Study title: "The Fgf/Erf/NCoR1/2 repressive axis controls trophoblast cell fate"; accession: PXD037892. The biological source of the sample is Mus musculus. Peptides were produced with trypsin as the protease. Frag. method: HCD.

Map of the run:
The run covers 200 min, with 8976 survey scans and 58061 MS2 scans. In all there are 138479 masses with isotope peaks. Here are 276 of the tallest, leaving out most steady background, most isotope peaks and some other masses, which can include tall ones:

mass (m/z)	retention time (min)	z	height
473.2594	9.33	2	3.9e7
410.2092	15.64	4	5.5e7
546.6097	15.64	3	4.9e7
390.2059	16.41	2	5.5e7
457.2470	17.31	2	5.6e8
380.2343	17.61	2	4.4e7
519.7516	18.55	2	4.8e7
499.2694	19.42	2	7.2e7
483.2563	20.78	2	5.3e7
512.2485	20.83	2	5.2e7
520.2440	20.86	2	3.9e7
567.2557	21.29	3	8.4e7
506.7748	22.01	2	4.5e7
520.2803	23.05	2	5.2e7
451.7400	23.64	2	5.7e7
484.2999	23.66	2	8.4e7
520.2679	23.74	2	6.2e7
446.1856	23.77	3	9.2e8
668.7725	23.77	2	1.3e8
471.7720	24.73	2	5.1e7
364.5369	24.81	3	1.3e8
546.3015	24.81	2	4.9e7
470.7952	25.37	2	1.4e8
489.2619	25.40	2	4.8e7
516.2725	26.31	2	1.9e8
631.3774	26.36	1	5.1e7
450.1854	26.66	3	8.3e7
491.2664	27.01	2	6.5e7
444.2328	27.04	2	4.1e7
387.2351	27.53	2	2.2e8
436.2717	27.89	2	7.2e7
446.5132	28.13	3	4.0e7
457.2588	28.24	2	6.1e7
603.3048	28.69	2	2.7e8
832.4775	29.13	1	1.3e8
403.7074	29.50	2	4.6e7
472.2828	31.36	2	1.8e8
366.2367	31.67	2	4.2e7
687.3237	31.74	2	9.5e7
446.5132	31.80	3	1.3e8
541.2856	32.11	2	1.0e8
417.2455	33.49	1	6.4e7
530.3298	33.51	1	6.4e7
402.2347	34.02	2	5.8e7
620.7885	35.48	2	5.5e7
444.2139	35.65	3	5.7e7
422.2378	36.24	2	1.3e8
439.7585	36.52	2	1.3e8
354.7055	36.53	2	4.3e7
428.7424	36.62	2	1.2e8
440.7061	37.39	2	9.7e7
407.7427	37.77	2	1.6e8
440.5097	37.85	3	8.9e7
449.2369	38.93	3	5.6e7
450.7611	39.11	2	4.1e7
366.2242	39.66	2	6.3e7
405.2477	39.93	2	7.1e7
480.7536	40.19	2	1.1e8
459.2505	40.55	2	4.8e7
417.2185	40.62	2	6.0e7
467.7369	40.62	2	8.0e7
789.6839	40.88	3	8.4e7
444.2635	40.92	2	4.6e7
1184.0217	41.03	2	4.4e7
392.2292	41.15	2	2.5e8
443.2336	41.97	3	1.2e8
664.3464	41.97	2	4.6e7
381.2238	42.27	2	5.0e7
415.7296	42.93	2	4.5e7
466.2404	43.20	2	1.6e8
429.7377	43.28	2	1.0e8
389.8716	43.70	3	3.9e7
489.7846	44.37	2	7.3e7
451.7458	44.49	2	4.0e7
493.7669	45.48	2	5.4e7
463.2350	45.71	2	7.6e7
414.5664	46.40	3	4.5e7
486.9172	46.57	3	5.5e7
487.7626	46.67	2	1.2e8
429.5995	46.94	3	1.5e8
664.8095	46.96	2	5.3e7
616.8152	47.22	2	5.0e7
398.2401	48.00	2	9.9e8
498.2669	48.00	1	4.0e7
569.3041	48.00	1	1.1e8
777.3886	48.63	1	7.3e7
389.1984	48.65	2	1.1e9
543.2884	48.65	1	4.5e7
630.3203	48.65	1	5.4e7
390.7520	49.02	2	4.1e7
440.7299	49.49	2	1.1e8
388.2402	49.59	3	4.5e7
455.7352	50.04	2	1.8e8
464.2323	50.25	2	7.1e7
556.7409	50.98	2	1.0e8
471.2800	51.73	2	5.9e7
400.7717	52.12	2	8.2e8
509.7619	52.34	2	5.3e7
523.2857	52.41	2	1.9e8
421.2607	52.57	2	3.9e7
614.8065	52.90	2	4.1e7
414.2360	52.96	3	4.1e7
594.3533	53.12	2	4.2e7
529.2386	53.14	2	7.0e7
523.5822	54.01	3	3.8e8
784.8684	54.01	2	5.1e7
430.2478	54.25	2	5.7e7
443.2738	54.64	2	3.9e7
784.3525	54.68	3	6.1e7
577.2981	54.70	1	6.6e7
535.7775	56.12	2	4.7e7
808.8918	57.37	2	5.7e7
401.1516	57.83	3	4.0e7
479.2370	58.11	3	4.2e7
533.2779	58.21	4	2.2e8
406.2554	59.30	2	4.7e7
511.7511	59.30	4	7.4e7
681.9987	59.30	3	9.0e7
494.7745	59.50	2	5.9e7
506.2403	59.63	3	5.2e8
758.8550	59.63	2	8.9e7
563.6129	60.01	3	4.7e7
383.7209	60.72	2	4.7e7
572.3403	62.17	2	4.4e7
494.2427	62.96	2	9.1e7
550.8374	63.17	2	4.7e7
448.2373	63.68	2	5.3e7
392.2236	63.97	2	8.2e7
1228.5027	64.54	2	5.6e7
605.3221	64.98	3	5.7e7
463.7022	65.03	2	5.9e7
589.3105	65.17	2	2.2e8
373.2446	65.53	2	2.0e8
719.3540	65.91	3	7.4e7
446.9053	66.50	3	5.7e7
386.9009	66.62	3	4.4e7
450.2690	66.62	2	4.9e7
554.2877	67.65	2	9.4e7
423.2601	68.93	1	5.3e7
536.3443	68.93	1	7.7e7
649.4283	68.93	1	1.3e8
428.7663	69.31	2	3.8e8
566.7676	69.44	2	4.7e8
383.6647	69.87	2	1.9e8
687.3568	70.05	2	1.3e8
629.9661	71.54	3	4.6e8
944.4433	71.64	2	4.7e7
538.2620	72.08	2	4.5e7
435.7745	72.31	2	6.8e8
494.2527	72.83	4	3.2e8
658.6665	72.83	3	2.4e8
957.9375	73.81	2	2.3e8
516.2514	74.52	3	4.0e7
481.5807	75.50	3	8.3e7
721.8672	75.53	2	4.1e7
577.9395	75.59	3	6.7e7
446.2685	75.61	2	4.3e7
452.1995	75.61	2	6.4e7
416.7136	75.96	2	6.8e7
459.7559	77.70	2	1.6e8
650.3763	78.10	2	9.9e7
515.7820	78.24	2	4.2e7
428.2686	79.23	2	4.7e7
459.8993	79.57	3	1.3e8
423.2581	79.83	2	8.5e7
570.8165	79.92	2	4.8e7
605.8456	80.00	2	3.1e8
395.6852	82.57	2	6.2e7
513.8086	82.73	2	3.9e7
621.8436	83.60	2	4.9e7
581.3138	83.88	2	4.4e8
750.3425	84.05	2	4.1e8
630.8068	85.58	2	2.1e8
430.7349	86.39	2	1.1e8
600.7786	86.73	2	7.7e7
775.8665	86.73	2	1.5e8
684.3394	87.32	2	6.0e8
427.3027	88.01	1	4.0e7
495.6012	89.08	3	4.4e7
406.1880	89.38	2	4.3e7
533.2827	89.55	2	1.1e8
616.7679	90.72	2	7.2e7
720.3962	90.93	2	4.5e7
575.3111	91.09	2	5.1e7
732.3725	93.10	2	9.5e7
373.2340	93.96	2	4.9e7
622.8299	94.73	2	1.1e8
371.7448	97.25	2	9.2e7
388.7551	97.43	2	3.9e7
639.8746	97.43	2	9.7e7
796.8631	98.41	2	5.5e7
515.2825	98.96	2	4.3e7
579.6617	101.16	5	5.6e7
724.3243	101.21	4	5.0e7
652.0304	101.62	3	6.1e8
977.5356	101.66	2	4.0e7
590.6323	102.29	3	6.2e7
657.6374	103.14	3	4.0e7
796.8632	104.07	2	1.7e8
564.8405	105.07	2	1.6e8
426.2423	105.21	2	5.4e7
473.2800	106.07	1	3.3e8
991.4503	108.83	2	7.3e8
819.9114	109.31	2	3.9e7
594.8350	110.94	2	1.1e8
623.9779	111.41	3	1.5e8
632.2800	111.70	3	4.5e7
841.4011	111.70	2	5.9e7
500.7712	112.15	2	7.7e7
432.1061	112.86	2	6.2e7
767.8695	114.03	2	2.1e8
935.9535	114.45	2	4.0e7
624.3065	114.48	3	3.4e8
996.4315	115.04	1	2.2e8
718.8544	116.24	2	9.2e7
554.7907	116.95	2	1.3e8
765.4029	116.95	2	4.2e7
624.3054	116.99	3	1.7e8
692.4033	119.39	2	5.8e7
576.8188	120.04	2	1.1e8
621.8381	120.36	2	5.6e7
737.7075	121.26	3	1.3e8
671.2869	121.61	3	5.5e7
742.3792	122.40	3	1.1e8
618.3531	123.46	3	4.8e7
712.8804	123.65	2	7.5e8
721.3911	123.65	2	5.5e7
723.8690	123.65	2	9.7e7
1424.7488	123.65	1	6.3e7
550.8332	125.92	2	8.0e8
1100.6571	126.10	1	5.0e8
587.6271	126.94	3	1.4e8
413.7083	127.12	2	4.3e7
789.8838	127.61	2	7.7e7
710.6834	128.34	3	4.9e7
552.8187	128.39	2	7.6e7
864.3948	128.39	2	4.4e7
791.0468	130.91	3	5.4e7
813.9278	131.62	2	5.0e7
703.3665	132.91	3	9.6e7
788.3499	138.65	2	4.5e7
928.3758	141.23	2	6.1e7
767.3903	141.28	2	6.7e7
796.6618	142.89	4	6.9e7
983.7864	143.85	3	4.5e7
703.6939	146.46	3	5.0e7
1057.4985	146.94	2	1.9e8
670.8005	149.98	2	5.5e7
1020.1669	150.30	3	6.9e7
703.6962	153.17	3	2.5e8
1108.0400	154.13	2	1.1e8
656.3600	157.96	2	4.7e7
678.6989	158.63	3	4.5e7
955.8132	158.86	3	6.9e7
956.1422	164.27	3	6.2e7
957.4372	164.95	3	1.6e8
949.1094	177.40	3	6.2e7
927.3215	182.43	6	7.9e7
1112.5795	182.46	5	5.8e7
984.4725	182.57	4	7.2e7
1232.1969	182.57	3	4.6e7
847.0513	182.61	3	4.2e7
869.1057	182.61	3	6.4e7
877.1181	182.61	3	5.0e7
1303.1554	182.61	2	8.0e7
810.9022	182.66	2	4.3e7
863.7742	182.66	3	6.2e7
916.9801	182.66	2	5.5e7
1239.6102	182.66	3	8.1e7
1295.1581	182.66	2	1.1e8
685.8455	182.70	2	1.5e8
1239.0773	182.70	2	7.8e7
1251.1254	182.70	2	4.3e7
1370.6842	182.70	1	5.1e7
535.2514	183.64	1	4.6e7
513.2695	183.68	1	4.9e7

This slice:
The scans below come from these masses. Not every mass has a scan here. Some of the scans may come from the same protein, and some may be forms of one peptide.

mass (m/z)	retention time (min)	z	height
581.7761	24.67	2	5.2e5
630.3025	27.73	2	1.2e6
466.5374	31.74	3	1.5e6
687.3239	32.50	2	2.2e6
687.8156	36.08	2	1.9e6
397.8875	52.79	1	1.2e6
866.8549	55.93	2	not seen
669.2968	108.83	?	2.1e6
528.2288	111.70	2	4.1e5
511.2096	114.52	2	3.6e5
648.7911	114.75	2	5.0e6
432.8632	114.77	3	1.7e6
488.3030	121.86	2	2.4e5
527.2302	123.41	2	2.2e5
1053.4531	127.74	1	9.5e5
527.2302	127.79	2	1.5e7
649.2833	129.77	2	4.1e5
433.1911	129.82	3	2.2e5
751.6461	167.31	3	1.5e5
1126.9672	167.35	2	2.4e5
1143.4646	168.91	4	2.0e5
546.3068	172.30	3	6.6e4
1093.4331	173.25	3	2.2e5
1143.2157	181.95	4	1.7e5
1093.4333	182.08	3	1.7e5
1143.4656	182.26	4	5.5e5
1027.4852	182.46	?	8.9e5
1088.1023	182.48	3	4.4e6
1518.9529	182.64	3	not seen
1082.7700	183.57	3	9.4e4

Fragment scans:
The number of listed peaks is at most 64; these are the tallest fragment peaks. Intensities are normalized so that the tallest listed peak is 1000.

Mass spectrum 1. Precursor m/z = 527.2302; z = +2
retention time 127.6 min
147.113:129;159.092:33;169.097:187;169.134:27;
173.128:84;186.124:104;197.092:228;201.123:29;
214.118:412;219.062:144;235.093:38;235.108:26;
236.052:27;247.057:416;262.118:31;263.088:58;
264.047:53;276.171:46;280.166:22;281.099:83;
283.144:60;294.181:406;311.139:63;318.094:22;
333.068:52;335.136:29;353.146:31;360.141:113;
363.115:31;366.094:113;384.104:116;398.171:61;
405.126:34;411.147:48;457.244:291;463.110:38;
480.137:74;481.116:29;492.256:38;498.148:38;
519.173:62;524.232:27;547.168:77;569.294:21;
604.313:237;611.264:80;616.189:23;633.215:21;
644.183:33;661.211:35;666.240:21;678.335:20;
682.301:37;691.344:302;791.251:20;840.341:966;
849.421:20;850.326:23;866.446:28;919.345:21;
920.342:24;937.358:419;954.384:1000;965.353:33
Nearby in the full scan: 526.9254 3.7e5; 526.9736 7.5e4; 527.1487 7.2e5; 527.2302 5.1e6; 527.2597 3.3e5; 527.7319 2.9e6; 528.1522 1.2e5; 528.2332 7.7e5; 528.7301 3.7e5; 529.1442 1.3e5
Best hit: VNC(+45.99)SFYFK
Confidence: 99%
Peak identities: 147.113: y1 | 294.181: y2 | 457.244: y3 | 604.313: y4 | 691.344: y5 | 840.341: y6 | 954.384: y7 | 214.118: b2 | 363.115: b3 | 276.171: y2-H2O | 937.358: y7-NH3 | 197.092: b2-NH3 | 186.124: a2 | 235.108: int. SF | 236.052: int. NC(+45.99)-CO | 264.047: int. NC(+45.99) | 283.144: int. FY-CO | 311.139: int. FY | 366.094: int. C(+45.99)SF-H2O | 384.104: int. C(+45.99)SF | 398.171: int. SFY | 498.148: int. NC(+45.99)SF | 547.168: int. C(+45.99)SFY

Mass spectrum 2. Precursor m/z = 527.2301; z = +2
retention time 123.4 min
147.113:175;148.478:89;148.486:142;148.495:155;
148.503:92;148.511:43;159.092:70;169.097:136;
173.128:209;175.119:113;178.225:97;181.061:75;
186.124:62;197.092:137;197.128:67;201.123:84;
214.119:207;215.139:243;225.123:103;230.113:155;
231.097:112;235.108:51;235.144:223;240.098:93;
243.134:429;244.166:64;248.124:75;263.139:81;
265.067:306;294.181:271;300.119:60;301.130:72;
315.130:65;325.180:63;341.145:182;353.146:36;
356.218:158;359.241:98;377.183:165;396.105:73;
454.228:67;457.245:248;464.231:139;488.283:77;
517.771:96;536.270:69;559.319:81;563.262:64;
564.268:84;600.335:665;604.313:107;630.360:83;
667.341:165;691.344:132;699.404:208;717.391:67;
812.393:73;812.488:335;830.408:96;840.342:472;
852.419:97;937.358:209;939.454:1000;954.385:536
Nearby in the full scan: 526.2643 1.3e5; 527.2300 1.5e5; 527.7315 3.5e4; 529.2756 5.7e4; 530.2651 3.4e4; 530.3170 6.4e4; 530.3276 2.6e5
The same precursor as scan 1, but 4 min earlier. Recurring here: scan 1's b2, y1, y2, y3, y4, y5, y6 and y7.
Best hit: VNC(+45.99)SFYFK
Confidence: 99%
Peak identities: 147.113: y1 | 294.181: y2 | 457.245: y3 | 604.313: y4 | 691.344: y5 | 840.342: y6 | 954.385: y7 | 214.119: b2 | 937.358: y7-NH3 | 197.092: b2-NH3 | 186.124: a2

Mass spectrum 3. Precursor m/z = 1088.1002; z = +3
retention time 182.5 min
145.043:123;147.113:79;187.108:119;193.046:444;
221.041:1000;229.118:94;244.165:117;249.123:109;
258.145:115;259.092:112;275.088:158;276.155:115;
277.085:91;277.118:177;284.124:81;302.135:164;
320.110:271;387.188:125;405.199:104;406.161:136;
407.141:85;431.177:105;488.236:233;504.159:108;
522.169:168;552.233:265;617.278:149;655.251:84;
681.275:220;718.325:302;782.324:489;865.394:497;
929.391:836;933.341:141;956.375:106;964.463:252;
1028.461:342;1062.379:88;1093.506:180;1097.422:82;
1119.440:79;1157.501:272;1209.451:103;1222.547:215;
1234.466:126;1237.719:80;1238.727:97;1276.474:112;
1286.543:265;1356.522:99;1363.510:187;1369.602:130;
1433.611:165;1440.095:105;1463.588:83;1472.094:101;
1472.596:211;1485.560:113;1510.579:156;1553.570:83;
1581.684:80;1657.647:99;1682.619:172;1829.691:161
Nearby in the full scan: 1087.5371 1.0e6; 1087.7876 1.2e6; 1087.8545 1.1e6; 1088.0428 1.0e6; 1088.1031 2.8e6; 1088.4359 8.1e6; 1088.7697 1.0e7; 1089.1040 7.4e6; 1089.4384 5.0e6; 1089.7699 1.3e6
Best hit: C(+45.99)AVSDVEMQEHYDEFFEEVFTEM(+15.99)EEK
Confidence: 99%
Peak identities: 147.113: y1 | 276.155: y2 | 405.199: y3 | 552.233: y4 | 681.275: y5 | 782.324: y6 | 929.391: y7 | 1028.461: y8 | 1157.501: y9 | 1286.543: y10 | 1433.611: y11 | 1472.094: y23 2+ | 221.041: b2 | 320.110: b3 | 407.141: b4 | 522.169: b5 | 1553.570: b13 | 1682.619: b14 | 1829.691: b15 | 258.145: y2-H2O | 387.188: y3-H2O | 488.236: y4-CH4SO | 617.278: y5-CH4SO | 718.325: y6-CH4SO | 865.394: y7-CH4SO | 964.463: y8-CH4SO | 1093.506: y9-CH4SO | 1222.547: y10-CH4SO | 1440.095: y23-CH4SO 2+ | 1463.588: y23-NH3 2+ | 504.159: b5-H2O | 1485.560: b24-NH3 2+ | 193.046: a2 | 187.108: int. VS | 229.118: int. VE | 249.123: int. FT | 259.092: int. EE | 277.085: int. EM(+15.99) | 277.118: int. EF | 284.124: int. VSD-H2O | 302.135: int. VSD | 406.161: int. FEE | 431.177: int. SDVE | 1472.596: y23 2+ M+1

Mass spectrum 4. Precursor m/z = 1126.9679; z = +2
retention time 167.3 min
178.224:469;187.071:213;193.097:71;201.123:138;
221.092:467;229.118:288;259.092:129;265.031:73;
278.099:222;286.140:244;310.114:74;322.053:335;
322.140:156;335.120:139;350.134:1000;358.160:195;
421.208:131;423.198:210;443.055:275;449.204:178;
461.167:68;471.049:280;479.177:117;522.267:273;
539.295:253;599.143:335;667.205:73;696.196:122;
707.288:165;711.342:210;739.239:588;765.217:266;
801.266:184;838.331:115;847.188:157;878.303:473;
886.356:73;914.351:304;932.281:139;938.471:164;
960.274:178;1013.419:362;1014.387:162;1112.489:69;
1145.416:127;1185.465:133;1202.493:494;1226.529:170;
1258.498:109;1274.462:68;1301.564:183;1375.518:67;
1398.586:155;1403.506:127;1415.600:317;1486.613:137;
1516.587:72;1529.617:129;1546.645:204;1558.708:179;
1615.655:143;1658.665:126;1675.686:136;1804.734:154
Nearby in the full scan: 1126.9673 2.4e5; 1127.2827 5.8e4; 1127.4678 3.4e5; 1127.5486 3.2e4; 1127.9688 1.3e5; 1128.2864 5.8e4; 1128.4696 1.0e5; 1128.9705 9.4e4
Best hit: YGEVEEMNVC(+45.99)DNLGDHLVGN
Confidence: 99%
Peak identities: 539.295: y5 | 711.342: y7 | 938.471: y9 | 1202.493: y11 | 1301.564: y12 | 1415.600: y13 | 1546.645: y14 | 1675.686: y15 | 1804.734: y16 | 221.092: b2 | 350.134: b3 | 449.204: b4 | 707.288: b6 | 838.331: b7 | 522.267: y5-NH3 | 1185.465: y11-NH3 | 1398.586: y13-NH3 | 1529.617: y14-NH3 | 1658.665: y15-NH3 | 193.097: a2 | 322.140: a3 | 421.208: a4 | 286.140: int. GEV | 310.114: int. GDH | 358.160: int. EVE | 423.198: int. LGDH

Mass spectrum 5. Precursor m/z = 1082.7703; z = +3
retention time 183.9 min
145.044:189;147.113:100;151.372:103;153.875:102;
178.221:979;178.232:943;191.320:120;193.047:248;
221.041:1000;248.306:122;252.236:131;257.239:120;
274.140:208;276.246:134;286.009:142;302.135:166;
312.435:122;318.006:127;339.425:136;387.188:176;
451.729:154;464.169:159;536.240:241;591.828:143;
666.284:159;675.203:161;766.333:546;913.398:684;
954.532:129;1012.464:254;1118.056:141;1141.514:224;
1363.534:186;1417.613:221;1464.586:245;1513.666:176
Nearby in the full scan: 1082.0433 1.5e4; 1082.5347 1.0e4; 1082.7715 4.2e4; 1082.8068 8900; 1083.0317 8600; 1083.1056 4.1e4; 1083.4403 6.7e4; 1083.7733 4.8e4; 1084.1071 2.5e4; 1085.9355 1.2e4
Compared with scan 3, the neutral mass is about 15.99 Da lighter. Shared peaks include scan 3's b2 and y1. Moved by the same mass: scan 3's y4 to 536.240, y6 to 766.333, y7 to 913.398, y8 to 1012.464, y9 to 1141.514.
Best hit: C(+45.99)AVSDVEMQEHYDEFFEEVFTEMEEK
Confidence: 90%
Peak identities: 147.113: y1 | 536.240: y4 | 766.333: y6 | 913.398: y7 | 1012.464: y8 | 1141.514: y9 | 1417.613: y11 | 221.041: b2 | 387.188: y3-H2O | 193.047: a2 | 302.135: int. VSD

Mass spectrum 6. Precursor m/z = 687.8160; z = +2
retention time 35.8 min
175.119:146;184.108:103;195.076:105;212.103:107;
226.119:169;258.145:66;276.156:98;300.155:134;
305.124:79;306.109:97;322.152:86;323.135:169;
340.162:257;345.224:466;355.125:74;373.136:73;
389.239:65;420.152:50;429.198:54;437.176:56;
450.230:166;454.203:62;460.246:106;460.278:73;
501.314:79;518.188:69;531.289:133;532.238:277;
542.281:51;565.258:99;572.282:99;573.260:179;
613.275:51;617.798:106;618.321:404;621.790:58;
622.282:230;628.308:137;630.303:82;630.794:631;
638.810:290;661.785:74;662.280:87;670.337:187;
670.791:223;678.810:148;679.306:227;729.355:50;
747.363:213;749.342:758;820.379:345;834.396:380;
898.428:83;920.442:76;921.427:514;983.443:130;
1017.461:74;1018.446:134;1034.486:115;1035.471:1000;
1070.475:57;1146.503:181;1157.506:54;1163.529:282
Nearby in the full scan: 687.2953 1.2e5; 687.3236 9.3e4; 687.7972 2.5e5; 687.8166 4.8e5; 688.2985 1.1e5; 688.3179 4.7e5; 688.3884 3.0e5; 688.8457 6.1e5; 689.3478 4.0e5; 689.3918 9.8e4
Best hit: NPQNSSQ(+0.98)SADGLR
Confidence: 99%
Peak identities: 175.119: y1 | 345.224: y3 | 531.289: y5 | 618.321: y6 | 747.363: y7 | 834.396: y8 | 921.427: y9 | 1035.471: y10 | 1163.529: y11 | 630.794: y12 2+ | 212.103: b2 | 340.162: b3 | 454.203: b4 | 729.355: y7-H2O | 1017.461: y10-H2O | 1018.446: y10-NH3 | 1146.503: y11-NH3 | 573.260: y11-H2O 2+ | 621.790: y12-H2O 2+ | 622.282: y12-NH3 2+ | 195.076: b2-NH3 | 322.152: b3-H2O | 323.135: b3-NH3 | 437.176: b4-NH3 | 184.108: a2 | 678.810: parent-H2O 2+ | 679.306: parent-NH3 2+ | 226.119: int. PQ

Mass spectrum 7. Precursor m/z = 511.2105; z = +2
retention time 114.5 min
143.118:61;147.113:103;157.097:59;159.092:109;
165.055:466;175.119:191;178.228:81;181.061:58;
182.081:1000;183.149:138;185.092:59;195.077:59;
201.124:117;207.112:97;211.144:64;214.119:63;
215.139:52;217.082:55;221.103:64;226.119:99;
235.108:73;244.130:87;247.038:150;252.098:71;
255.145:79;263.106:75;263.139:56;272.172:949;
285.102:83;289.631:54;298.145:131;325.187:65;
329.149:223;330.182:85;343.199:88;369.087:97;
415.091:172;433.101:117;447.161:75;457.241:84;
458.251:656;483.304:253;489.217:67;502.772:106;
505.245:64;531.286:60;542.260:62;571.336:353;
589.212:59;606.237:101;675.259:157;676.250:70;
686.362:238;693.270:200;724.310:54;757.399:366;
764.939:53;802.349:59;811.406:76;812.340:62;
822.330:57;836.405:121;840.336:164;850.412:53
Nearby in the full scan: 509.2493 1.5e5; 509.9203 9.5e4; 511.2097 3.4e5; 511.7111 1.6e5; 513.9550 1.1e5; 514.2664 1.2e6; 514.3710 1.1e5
Best hit: DKVNC(+45.99)SFY
Confidence: 99%
Peak identities: 182.081: y1 | 329.149: y2 | 244.130: b2 | 343.199: b3 | 457.241: b4 | 606.237: b5 | 693.270: b6 | 840.336: b7 | 226.119: b2-H2O | 325.187: b3-H2O | 589.212: b5-NH3 | 675.259: b6-H2O | 676.250: b6-NH3 | 822.330: b7-H2O | 812.340: a7

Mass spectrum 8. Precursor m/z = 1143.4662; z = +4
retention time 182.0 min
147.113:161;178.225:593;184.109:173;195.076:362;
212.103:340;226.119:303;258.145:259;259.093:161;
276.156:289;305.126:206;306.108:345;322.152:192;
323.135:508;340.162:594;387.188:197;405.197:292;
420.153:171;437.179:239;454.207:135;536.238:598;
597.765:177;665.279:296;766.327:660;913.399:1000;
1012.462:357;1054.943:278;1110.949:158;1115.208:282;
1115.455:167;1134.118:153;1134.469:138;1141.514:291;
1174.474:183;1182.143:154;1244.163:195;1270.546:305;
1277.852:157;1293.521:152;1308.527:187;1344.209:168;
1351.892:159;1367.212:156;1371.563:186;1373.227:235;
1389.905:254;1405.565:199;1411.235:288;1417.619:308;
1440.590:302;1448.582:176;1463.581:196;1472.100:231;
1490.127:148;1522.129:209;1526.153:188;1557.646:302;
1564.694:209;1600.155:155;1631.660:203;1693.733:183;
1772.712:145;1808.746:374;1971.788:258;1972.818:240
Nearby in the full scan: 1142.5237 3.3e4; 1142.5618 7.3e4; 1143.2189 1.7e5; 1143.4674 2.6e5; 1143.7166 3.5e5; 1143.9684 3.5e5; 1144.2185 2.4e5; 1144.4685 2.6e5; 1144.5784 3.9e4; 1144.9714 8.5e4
Best hit: NPQNSAQTADGSHC(+45.99)AVSDVEM(+15.99)QEHYDEFFEEVFTEMEEK with an M+1 precursor
Confidence: 98%
Peak identities: 147.113: y1 | 276.156: y2 | 405.197: y3 | 536.238: y4 | 665.279: y5 | 766.327: y6 | 913.399: y7 | 1012.462: y8 | 1141.514: y9 | 1270.546: y10 | 1417.619: y11 | 1564.694: y12 | 1693.733: y13 | 1808.746: y14 | 1054.943: y16 2+ | 1472.100: y23 2+ | 1631.660: y26 2+ | 212.103: b2 | 340.162: b3 | 454.207: b4 | 258.145: y2-H2O | 387.188: y3-H2O | 1110.949: y17-NH3 2+ | 1174.474: y18-H2O 2+ | 1463.581: y23-NH3 2+ | 195.076: b2-NH3 | 322.152: b3-H2O | 323.135: b3-NH3 | 437.179: b4-NH3 | 184.109: a2 | 226.119: int. PQ | 259.093: int. EE

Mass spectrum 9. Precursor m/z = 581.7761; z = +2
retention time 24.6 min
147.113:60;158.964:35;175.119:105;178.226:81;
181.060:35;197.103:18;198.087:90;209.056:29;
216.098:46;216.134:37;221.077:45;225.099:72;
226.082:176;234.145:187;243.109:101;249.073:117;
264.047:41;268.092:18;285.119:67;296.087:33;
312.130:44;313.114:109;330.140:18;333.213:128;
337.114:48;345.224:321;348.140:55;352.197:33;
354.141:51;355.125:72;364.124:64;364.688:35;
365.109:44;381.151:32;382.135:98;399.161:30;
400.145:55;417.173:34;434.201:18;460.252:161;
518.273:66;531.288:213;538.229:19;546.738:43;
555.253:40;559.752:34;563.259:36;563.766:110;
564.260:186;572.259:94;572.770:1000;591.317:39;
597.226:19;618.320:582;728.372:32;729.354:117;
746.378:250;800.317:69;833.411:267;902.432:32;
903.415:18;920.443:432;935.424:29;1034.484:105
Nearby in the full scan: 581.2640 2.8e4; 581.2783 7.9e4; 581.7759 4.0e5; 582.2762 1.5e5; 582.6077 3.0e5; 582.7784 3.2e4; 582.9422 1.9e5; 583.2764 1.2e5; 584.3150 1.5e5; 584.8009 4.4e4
Relative to scan 6, this peptide measures about 212.08 Da lighter. Recurring here: scan 6's y1, y3, y5 and y6.
Best hit: QNSSQSADGLR
Confidence: 99%
Peak identities: 175.119: y1 | 345.224: y3 | 460.252: y4 | 531.288: y5 | 618.320: y6 | 746.378: y7 | 833.411: y8 | 920.443: y9 | 1034.484: y10 | 243.109: b2 | 330.140: b3 | 417.173: b4 | 728.372: y7-H2O | 729.354: y7-NH3 | 364.688: y7-H2O 2+ | 902.432: y9-H2O | 903.415: y9-NH3 | 225.099: b2-H2O | 226.082: b2-NH3 | 312.130: b3-H2O | 313.114: b3-NH3 | 399.161: b4-H2O | 400.145: b4-NH3 | 800.317: b8-H2O | 572.770: parent-H2O 2+ | 198.087: int. SQ-H2O | 216.098: int. SQ

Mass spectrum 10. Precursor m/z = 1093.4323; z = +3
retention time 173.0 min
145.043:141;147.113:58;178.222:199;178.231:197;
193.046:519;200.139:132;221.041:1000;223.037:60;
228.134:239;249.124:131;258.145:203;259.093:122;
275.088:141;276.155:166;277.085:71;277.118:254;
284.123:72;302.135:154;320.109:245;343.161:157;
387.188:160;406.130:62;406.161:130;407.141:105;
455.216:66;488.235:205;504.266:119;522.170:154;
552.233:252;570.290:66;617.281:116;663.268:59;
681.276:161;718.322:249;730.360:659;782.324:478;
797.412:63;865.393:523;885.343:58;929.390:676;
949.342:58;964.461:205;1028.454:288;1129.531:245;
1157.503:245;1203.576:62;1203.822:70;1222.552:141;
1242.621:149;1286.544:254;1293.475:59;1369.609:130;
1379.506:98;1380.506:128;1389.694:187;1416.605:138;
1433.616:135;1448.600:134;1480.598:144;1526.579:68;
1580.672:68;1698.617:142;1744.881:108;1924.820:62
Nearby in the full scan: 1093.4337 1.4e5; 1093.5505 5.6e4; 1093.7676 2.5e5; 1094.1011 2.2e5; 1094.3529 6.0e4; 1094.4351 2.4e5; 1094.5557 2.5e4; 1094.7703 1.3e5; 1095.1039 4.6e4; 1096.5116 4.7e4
Compared with scan 3, this peptide measures about 16.00 Da heavier. Shared peaks include that scan's y4, y5, y6, y7, y8, y9, y10 and y11. Moved by the same mass: that scan's b14 to 1698.617.
Best hit: C(+45.99)AVSDVEM(+15.99)QEHYDEFFEEVFTEM(+15.99)EEK
Confidence: 99%
Peak identities: 147.113: y1 | 276.155: y2 | 552.233: y4 | 681.276: y5 | 782.324: y6 | 929.390: y7 | 1028.454: y8 | 1157.503: y9 | 1286.544: y10 | 1433.616: y11 | 1580.672: y12 | 221.041: b2 | 320.109: b3 | 407.141: b4 | 522.170: b5 | 1698.617: b14 | 258.145: y2-H2O | 387.188: y3-H2O | 488.235: y4-CH4SO | 617.281: y5-CH4SO | 663.268: y5-H2O | 718.322: y6-CH4SO | 865.393: y7-CH4SO | 964.461: y8-CH4SO | 1222.552: y10-CH4SO | 1369.609: y11-CH4SO | 193.046: a2 | 249.124: int. FT | 259.093: int. EE | 277.085: int. EM(+15.99) | 277.118: int. EF | 284.123: int. VSD-H2O | 302.135: int. VSD | 406.130: int. EM(+15.99)E | 406.161: int. FEE

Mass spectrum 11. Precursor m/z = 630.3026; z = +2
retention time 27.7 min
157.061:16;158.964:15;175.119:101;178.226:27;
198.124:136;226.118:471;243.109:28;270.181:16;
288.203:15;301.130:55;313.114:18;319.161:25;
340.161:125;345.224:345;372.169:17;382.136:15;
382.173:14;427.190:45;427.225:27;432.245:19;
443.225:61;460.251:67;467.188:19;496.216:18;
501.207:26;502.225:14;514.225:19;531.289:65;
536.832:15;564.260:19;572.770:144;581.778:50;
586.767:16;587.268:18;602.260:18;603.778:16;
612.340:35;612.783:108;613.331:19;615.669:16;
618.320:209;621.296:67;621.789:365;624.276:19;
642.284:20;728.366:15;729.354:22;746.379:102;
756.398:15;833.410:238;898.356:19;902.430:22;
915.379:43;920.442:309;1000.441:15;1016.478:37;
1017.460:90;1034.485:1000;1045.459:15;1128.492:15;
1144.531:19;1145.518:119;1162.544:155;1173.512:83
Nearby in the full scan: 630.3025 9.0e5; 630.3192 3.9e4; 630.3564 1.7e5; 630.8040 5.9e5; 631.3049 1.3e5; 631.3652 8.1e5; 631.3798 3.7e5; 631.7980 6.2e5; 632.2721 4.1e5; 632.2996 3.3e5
Relative to scan 9, the neutral mass is about 97.05 Da heavier. Shared peaks include scan 9's y3, y4, y5, y6, y7, y8, y9 and y10. Moved by the same mass: scan 9's b2 to 340.161 (b3 here), b3 to 427.190 (b4 here), b4 to 514.225 (b5 here).
Best hit: PQNSSQSADGLR
Confidence: 99%
Peak identities: 175.119: y1 | 288.203: y2 | 345.224: y3 | 460.251: y4 | 531.289: y5 | 618.320: y6 | 746.379: y7 | 833.410: y8 | 920.442: y9 | 1034.485: y10 | 1162.544: y11 | 581.778: y11 2+ | 226.118: b2 | 340.161: b3 | 427.190: b4 | 514.225: b5 | 642.284: b6 | 915.379: b9 | 443.225: y4-NH3 | 728.366: y7-H2O | 729.354: y7-NH3 | 902.430: y9-H2O | 1016.478: y10-H2O | 1017.460: y10-NH3 | 1144.531: y11-H2O | 1145.518: y11-NH3 | 572.770: y11-H2O 2+ | 496.216: b5-H2O | 624.276: b6-H2O | 898.356: b9-NH3 | 198.124: a2 | 621.296: parent-H2O 2+ | 621.789: parent-NH3 2+ | 243.109: int. QN

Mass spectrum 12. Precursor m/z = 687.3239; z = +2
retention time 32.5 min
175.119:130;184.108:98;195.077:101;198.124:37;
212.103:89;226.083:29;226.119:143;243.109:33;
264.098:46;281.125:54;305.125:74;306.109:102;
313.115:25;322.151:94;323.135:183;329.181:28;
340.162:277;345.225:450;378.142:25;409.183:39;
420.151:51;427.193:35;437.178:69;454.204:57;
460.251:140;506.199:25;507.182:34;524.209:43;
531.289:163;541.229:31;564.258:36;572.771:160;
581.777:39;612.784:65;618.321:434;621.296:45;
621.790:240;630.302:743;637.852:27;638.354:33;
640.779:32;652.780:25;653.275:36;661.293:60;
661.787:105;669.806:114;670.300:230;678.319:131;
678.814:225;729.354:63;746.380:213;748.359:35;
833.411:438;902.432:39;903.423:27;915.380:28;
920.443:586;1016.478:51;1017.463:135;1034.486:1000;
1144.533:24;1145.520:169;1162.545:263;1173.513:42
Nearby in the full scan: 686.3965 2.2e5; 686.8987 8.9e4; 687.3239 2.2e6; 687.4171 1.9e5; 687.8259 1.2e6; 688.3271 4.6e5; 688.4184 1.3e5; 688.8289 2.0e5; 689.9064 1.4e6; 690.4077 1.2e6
Compared with scan 6, the neutral mass is about 0.98 Da lighter. Shared peaks include scan 6's b2, b3, b4, y1, y3, y5 and y6. Shifted by that mass: scan 6's y7 to 746.380, y8 to 833.411, y9 to 920.443, y10 to 1034.486, y11 to 1162.545.
Best hit: NPQNSSQSADGLR
Confidence: 99%
Peak identities: 175.119: y1 | 345.225: y3 | 460.251: y4 | 531.289: y5 | 618.321: y6 | 746.380: y7 | 833.411: y8 | 920.443: y9 | 1034.486: y10 | 1162.545: y11 | 581.777: y11 2+ | 630.302: y12 2+ | 212.103: b2 | 340.162: b3 | 454.204: b4 | 729.354: y7-NH3 | 902.432: y9-H2O | 903.423: y9-NH3 | 1016.478: y10-H2O | 1017.463: y10-NH3 | 1144.533: y11-H2O | 1145.520: y11-NH3 | 572.771: y11-H2O 2+ | 621.296: y12-H2O 2+ | 621.790: y12-NH3 2+ | 195.077: b2-NH3 | 322.151: b3-H2O | 323.135: b3-NH3 | 437.178: b4-NH3 | 524.209: b5-NH3 | 184.108: a2 | 678.319: parent-H2O 2+ | 678.814: parent-NH3 2+ | 198.124: int. PQ-CO | 226.119: int. PQ | 243.109: int. QN | 427.193: int. PQNS

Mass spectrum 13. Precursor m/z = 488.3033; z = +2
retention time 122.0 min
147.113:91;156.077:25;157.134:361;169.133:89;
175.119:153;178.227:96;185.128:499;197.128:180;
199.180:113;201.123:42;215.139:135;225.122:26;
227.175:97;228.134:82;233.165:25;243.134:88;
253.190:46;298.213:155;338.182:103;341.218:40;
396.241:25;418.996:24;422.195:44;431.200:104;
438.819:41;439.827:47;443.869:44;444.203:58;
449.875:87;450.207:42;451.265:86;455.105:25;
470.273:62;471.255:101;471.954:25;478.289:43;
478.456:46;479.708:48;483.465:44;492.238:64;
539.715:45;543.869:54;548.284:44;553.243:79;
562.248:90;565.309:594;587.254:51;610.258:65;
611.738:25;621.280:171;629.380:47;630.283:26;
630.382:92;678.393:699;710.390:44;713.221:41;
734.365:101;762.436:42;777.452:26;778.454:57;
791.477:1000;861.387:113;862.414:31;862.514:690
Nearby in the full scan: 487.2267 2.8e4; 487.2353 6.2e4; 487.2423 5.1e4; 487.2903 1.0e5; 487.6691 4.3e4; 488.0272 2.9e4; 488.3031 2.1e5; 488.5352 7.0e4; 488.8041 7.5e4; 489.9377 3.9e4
Best hit: IALLNIYR
Confidence: 99%
Peak identities: 175.119: y1 | 338.182: y2 | 451.265: y3 | 565.309: y4 | 678.393: y5 | 791.477: y6 | 396.241: y6 2+ | 862.514: y7 | 185.128: b2 | 298.213: b3 | 548.284: y4-NH3 | 157.134: a2 | 199.180: int. LL-CO | 227.175: int. LL | 228.134: int. LN | 341.218: int. LLN

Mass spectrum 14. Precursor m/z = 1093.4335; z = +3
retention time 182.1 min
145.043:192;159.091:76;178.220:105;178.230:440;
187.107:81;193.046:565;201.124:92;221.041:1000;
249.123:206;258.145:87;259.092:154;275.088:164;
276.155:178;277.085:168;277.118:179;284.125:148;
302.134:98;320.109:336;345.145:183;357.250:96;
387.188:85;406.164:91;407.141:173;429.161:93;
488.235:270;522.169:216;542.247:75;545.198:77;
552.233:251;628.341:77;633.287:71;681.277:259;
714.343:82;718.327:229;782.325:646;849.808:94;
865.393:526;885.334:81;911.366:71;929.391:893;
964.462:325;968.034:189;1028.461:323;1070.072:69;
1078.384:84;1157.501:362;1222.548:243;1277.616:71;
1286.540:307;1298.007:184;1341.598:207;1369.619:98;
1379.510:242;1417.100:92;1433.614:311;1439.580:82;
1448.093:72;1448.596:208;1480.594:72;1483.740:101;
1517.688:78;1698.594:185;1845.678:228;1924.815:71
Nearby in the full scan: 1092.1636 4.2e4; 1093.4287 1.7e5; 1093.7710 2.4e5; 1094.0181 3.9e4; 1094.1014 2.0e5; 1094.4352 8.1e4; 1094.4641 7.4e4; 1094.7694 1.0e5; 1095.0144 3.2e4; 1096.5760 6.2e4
The same precursor as scan 10, but 9 min later. The peaks in common include scan 10's y4, y5, y6, y7, y8, y9, y10 and y11.
Best hit: C(+45.99)AVSDVEM(+15.99)QEHYDEFFEEVFTEM(+15.99)EEK
Confidence: 99%
Peak identities: 276.155: y2 | 552.233: y4 | 681.277: y5 | 782.325: y6 | 929.391: y7 | 1028.461: y8 | 1157.501: y9 | 1286.540: y10 | 1433.614: y11 | 221.041: b2 | 320.109: b3 | 407.141: b4 | 522.169: b5 | 1698.594: b14 | 849.808: b14 2+ | 1845.678: b15 | 258.145: y2-H2O | 387.188: y3-H2O | 488.235: y4-CH4SO | 718.327: y6-CH4SO | 865.393: y7-CH4SO | 964.462: y8-CH4SO | 1222.548: y10-CH4SO | 1369.619: y11-CH4SO | 193.046: a2 | 187.107: int. VS | 249.123: int. FT | 259.092: int. EE | 277.085: int. EM(+15.99) | 277.118: int. EF | 284.125: int. VSD-H2O | 302.134: int. VSD | 406.164: int. FEE | 545.198: int. EHYD

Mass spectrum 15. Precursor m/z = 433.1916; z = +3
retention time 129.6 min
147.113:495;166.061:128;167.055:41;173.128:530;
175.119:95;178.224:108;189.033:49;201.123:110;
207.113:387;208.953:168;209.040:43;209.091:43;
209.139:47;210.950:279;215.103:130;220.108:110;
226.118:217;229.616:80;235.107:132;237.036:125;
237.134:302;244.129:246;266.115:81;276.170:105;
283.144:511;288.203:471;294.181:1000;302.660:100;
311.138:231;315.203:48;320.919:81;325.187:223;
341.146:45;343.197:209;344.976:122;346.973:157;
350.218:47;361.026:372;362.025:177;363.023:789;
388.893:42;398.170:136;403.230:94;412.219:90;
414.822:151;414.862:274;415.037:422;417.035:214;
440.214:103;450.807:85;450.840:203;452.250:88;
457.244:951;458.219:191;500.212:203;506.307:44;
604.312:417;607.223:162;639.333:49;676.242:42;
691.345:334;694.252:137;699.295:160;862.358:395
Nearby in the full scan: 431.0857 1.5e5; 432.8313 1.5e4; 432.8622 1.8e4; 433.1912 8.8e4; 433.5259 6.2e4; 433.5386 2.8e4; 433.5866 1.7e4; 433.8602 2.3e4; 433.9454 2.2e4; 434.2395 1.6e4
Relative to scan 1, this peptide measures about 244.11 Da heavier. The peaks in common include scan 1's y1, y2, y3, y4 and y5. Shifted by that mass: scan 1's b3 to 607.223 (b5 here).
Best hit: DKVN(+0.98)C(+45.99)SFYFK
Confidence: 99%
Peak identities: 147.113: y1 | 294.181: y2 | 457.244: y3 | 604.312: y4 | 302.660: y4 2+ | 691.345: y5 | 244.129: b2 | 343.197: b3 | 229.616: b4 2+ | 607.223: b5 | 694.252: b6 | 276.170: y2-H2O | 226.118: b2-H2O | 325.187: b3-H2O | 440.214: b4-H2O | 676.242: b6-H2O | 315.203: a3 | 398.170: int. SFY

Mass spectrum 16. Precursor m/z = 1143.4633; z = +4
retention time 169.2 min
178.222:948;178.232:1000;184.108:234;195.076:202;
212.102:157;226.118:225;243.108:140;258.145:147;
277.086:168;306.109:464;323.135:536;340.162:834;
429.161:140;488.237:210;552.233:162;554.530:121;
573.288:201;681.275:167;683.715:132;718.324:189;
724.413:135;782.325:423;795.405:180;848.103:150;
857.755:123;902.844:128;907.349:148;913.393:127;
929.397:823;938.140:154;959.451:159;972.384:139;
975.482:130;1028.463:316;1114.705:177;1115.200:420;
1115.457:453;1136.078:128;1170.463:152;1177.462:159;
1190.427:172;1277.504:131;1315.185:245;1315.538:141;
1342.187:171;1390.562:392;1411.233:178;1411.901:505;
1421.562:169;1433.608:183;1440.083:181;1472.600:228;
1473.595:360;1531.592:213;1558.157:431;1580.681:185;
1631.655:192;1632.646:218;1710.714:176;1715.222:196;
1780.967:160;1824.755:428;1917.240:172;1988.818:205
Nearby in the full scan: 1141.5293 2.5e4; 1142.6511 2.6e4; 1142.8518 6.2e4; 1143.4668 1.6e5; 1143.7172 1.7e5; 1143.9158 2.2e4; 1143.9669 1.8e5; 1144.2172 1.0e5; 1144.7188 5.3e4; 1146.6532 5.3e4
Best hit: NPQNSAQTADGSHC(+45.99)AVSDVEMQEHYDEFFEEVFTEM(+15.99)EEK with an M+1 precursor
Confidence: 45%
Also possible: NPQN(+0.98)SAQTADGSHC(+45.99)AVSDVEMQEHYDEFFEEVFTEM(+15.99)EEK - 25%; NPQNSAQ(+0.98)TADGSHC(+45.99)AVSDVEMQEHYDEFFEEVFTEM(+15.99)EEK - 10%; NPQNSAQTADGSHC(+45.99)AVSDVEMQ(+0.98)EHYDEFFEEVFTEM(+15.99)EEK - 10%
Peak identities, assuming the first: 552.233: y4 | 681.275: y5 | 782.325: y6 | 929.397: y7 | 1028.463: y8 | 1433.608: y11 | 1580.681: y12 | 1824.755: y14 | 1631.655: y26 2+ | 1277.504: y32 3+ | 1114.705: y38 4+ | 212.102: b2 | 340.162: b3 | 258.145: y2-H2O | 488.237: y4-CH4SO | 718.324: y6-CH4SO | 195.076: b2-NH3 | 323.135: b3-NH3 | 184.108: a2

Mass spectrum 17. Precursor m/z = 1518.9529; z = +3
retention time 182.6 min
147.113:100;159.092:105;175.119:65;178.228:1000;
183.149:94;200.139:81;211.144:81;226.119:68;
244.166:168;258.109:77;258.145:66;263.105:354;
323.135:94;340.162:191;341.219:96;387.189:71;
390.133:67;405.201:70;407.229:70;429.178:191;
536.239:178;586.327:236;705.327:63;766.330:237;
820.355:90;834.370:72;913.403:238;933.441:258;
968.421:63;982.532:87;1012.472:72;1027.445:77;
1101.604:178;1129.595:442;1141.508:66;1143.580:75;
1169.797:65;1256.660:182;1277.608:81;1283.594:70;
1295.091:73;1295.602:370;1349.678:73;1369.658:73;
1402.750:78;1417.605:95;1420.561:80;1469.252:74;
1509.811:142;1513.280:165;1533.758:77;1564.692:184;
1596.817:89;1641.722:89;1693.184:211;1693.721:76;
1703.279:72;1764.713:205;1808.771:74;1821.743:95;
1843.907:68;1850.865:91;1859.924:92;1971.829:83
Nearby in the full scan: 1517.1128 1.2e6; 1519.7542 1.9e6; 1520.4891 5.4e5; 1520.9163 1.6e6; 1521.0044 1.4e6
Best hit: NPQNSAQTADGSHC(+45.99)AVSDVEMQEHYDEFFEEVFTEMEEK with an M+1 precursor
Confidence: 85%
Peak identities: 147.113: y1 | 405.201: y3 | 536.239: y4 | 766.330: y6 | 913.403: y7 | 1012.472: y8 | 1141.508: y9 | 1417.605: y11 | 1564.692: y12 | 1693.721: y13 | 1808.771: y14 | 1971.829: y15 | 1420.561: y22 2+ | 1821.743: y30 2+ | 340.162: b3 | 1027.445: b10 | 258.145: y2-H2O | 387.189: y3-H2O | 323.135: b3-NH3 | 390.133: int. EME

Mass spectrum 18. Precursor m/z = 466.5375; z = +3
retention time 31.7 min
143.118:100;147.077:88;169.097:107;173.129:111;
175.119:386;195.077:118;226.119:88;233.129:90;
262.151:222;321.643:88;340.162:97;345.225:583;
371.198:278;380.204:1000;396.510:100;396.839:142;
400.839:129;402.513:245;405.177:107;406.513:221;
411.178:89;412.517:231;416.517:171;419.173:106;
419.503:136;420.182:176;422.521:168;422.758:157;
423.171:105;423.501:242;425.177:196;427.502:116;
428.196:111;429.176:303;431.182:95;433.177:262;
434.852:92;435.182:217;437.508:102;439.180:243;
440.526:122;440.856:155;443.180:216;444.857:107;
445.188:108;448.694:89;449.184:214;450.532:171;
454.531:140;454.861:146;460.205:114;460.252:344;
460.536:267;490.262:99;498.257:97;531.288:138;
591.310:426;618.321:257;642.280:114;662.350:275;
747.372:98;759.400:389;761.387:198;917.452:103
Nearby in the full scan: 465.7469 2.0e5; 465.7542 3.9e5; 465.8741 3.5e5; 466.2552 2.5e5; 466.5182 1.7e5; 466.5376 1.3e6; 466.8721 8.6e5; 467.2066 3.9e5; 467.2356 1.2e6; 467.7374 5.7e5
Best hit: none found

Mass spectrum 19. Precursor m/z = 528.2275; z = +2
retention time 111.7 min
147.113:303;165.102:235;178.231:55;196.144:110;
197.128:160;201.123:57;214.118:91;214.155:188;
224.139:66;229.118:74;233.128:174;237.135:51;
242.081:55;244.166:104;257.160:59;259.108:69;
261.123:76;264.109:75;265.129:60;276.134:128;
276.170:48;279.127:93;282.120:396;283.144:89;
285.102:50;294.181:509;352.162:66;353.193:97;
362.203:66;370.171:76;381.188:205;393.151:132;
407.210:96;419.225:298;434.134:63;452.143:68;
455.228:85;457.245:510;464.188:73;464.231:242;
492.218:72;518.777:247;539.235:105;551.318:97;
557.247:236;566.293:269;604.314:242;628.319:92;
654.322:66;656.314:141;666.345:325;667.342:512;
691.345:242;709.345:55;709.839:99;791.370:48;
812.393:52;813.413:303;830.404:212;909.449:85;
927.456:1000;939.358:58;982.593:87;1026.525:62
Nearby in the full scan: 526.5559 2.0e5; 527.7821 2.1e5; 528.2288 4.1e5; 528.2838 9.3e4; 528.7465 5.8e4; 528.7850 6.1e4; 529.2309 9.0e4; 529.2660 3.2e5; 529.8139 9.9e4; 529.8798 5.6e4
Compared with scan 1, the neutral mass is about 1.99 Da heavier. Recurring here: scan 1's b2, y1, y2, y3, y4 and y5.
Best hit: VNC(+47.98)SFYFK
Confidence: 90%
Peak identities: 147.113: y1 | 294.181: y2 | 457.245: y3 | 604.314: y4 | 691.345: y5 | 214.118: b2 | 452.143: b4 | 276.170: y2-H2O | 939.358: y7-NH3 | 434.134: b4-H2O

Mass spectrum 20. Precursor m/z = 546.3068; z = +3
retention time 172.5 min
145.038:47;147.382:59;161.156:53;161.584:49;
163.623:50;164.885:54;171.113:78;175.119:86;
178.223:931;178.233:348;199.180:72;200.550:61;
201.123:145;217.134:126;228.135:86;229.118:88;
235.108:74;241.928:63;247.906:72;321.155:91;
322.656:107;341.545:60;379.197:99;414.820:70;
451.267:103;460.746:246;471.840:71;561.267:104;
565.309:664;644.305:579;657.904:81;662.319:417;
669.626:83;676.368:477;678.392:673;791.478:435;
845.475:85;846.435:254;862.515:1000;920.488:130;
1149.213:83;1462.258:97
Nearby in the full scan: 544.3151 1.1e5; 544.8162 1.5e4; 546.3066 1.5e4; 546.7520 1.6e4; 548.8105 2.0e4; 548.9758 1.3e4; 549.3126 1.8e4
Relative to scan 13, the neutral mass is about 661.31 Da heavier. Shared peaks include scan 13's y1, y3, y4, y5, y6 and y7. Moved by the same mass: scan 13's b2 to 846.435 (b8 here).
Best hit: PTFSQTIALLNIYR
Confidence: 99%
Peak identities: 175.119: y1 | 451.267: y3 | 565.309: y4 | 678.392: y5 | 791.478: y6 | 862.515: y7 | 561.267: b5 | 662.319: b6 | 846.435: b8 | 321.155: y2-NH3 | 644.305: b6-H2O | 171.113: a2 | 228.135: int. LN | 235.108: int. FS

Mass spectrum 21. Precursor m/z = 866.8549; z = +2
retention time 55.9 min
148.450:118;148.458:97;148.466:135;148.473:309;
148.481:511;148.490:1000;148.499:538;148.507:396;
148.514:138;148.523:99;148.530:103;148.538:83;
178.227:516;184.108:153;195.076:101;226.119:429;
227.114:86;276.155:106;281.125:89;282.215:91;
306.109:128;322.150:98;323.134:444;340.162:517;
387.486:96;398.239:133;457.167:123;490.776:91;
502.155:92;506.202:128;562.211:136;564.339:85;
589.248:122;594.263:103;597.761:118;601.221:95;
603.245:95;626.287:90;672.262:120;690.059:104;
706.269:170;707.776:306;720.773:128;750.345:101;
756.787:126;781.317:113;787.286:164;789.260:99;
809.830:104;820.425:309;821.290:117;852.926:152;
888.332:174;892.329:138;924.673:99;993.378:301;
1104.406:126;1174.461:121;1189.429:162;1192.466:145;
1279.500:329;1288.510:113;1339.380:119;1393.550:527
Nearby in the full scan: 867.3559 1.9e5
Best hit: NPQNSAQTADGSHC(+45.99)AVS
Confidence: 99%
Peak identities: 276.155: y3 | 562.211: y5 | 706.269: y7 | 821.290: y8 | 892.329: y9 | 993.378: y10 | 1192.466: y12 | 1279.500: y13 | 1393.550: y14 | 809.830: y16 2+ | 340.162: b3 | 1104.406: y11-NH3 | 1174.461: y12-H2O | 195.076: b2-NH3 | 322.150: b3-H2O | 323.134: b3-NH3 | 594.263: b6-H2O | 720.773: b14-NH3 2+ | 184.108: a2 | 457.167: int. HC(+45.99)AV | 626.287: int. PQNSAQ

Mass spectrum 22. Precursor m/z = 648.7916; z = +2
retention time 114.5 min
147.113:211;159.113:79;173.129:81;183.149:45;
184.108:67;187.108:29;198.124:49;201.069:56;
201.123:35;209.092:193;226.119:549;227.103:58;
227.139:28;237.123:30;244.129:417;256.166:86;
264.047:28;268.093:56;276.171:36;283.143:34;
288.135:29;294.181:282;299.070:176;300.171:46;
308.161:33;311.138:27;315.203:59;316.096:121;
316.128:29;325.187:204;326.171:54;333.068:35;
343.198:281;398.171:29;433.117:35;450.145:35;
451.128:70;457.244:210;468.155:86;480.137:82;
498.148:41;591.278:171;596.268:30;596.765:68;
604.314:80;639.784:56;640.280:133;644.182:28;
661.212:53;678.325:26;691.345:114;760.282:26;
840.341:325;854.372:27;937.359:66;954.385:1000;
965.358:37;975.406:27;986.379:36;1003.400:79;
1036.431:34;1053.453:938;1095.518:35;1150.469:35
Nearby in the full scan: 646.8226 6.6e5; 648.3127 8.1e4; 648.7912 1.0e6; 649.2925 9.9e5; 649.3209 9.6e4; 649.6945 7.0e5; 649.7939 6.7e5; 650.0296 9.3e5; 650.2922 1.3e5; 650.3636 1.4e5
Compared with scan 15, this peptide measures about 0.98 Da lighter. The peaks in common include that scan's b2, b3, y1, y2, y4 and y5.
Best hit: DKVNC(+45.99)SFYFK
Confidence: 99%
Peak identities: 147.113: y1 | 294.181: y2 | 604.314: y4 | 691.345: y5 | 954.385: y7 | 1053.453: y8 | 591.278: y9 2+ | 244.129: b2 | 343.198: b3 | 457.244: b4 | 840.341: b7 | 1003.400: b8 | 1150.469: b9 | 276.171: y2-H2O | 937.359: y7-NH3 | 1036.431: y8-NH3 | 226.119: b2-H2O | 227.103: b2-NH3 | 325.187: b3-H2O | 326.171: b3-NH3 | 986.379: b8-NH3 | 315.203: a3 | 975.406: a8 | 639.784: parent-H2O 2+ | 640.280: parent-NH3 2+ | 264.047: int. NC(+45.99) | 283.143: int. FY-CO | 311.138: int. FY | 398.171: int. SFY | 450.145: int. VNC(+45.99)S | 498.148: int. NC(+45.99)SF

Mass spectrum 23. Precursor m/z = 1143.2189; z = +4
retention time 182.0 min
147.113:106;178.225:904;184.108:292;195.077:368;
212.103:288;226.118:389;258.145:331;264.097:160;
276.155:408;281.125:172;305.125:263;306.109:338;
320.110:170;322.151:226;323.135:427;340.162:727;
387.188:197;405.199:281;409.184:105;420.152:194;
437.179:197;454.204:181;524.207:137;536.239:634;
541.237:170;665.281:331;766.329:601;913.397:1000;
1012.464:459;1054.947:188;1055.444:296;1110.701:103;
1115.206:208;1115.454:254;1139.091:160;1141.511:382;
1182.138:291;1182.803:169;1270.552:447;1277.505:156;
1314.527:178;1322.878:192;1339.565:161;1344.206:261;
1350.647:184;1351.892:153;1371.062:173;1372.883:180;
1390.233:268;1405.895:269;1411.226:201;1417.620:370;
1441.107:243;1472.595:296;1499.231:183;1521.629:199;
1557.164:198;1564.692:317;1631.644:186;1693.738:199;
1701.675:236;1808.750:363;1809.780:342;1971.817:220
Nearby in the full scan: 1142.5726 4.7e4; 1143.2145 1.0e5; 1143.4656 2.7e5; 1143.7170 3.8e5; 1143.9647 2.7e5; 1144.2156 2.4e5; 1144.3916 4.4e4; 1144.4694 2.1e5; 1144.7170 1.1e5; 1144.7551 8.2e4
Compared with scan 3, the neutral mass is about 1307.57 Da heavier. Shared peaks include scan 3's y1, y2 and y3.
Best hit: NPQNSAQTADGSHC(+45.99)AVSDVEM(+15.99)QEHYDEFFEEVFTEMEEK
Confidence: 99%
Peak identities: 147.113: y1 | 276.155: y2 | 405.199: y3 | 536.239: y4 | 665.281: y5 | 766.329: y6 | 913.397: y7 | 1012.464: y8 | 1141.511: y9 | 1270.552: y10 | 1417.620: y11 | 1564.692: y12 | 1693.738: y13 | 1808.750: y14 | 1971.817: y15 | 1054.947: y16 2+ | 1371.062: y21 2+ | 1521.629: y24 2+ | 1557.164: y25 2+ | 1631.644: y26 2+ | 1277.505: y32 3+ | 1372.883: y35 3+ | 212.103: b2 | 340.162: b3 | 454.204: b4 | 541.237: b5 | 258.145: y2-H2O | 387.188: y3-H2O | 195.077: b2-NH3 | 322.151: b3-H2O | 323.135: b3-NH3 | 437.179: b4-NH3 | 524.207: b5-NH3 | 184.108: a2 | 226.118: int. PQ | 320.110: int. C(+45.99)AV | 1055.444: y16 2+ M+1

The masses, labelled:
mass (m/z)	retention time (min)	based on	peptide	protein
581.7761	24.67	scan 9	QNSSQSADGLR	U2af1
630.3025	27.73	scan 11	PQNSSQSADGLR	U2af1
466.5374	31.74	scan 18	unlabelled	-
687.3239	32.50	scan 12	NPQNSSQSADGLR	U2af1
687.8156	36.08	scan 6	NPQNSSQ(+0.98)SADGLR	U2af1
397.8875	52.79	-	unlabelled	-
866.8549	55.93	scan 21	NPQNSAQTADGSHC(+45.99)AVS	a variant or close relative of U2af1
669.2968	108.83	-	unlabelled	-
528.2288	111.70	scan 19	VNC(+47.98)SFYFK	U2af1 (or a close relative)
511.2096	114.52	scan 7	DKVNC(+45.99)SFY	U2af1 (or a close relative)
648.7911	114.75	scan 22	DKVNC(+45.99)SFYFK	U2af1 (or a close relative)
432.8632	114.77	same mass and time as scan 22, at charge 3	DKVNC(+45.99)SFYFK	U2af1 (or a close relative)
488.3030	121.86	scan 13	IALLNIYR	U2af1
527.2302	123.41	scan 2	VNC(+45.99)SFYFK	U2af1 (or a close relative)
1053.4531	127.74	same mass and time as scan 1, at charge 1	VNC(+45.99)SFYFK	U2af1 (or a close relative)
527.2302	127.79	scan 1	VNC(+45.99)SFYFK	U2af1 (or a close relative)
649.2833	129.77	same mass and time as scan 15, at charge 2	DKVN(+0.98)C(+45.99)SFYFK	U2af1 (or a close relative)
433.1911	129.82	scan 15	DKVN(+0.98)C(+45.99)SFYFK	U2af1 (or a close relative)
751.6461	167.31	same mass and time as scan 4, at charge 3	YGEVEEMNVC(+45.99)DNLGDHLVGN	U2af1
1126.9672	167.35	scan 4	YGEVEEMNVC(+45.99)DNLGDHLVGN	U2af1
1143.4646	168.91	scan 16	NPQNSAQTADGSHC(+45.99)AVSDVEMQEHYDEFFEEVFTEM(+15.99)EEK with an M+1 precursor (uncertain)	a variant or close relative of U2af1
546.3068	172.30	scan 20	PTFSQTIALLNIYR	U2af1
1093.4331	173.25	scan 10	C(+45.99)AVSDVEM(+15.99)QEHYDEFFEEVFTEM(+15.99)EEK	U2af1
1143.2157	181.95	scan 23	NPQNSAQTADGSHC(+45.99)AVSDVEM(+15.99)QEHYDEFFEEVFTEMEEK	a variant or close relative of U2af1
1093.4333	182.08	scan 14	C(+45.99)AVSDVEM(+15.99)QEHYDEFFEEVFTEM(+15.99)EEK	U2af1
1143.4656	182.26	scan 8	NPQNSAQTADGSHC(+45.99)AVSDVEM(+15.99)QEHYDEFFEEVFTEMEEK with an M+1 precursor	a variant or close relative of U2af1
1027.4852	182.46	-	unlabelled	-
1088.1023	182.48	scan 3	C(+45.99)AVSDVEMQEHYDEFFEEVFTEM(+15.99)EEK	U2af1
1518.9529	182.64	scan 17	NPQNSAQTADGSHC(+45.99)AVSDVEMQEHYDEFFEEVFTEMEEK with an M+1 precursor	a variant or close relative of U2af1
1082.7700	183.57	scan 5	C(+45.99)AVSDVEMQEHYDEFFEEVFTEMEEK	U2af1

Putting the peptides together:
- Scans 1, 2, 3, 4, 5, 6, 7, 8, 9, 10, 11, 12, 13, 14, 15, 16, 17, 19, 20, 21, 22 and 23: 12 peptides of Splicing factor U2AF 35 kDa subunit (U2af1, Q9D883) or of its close relatives.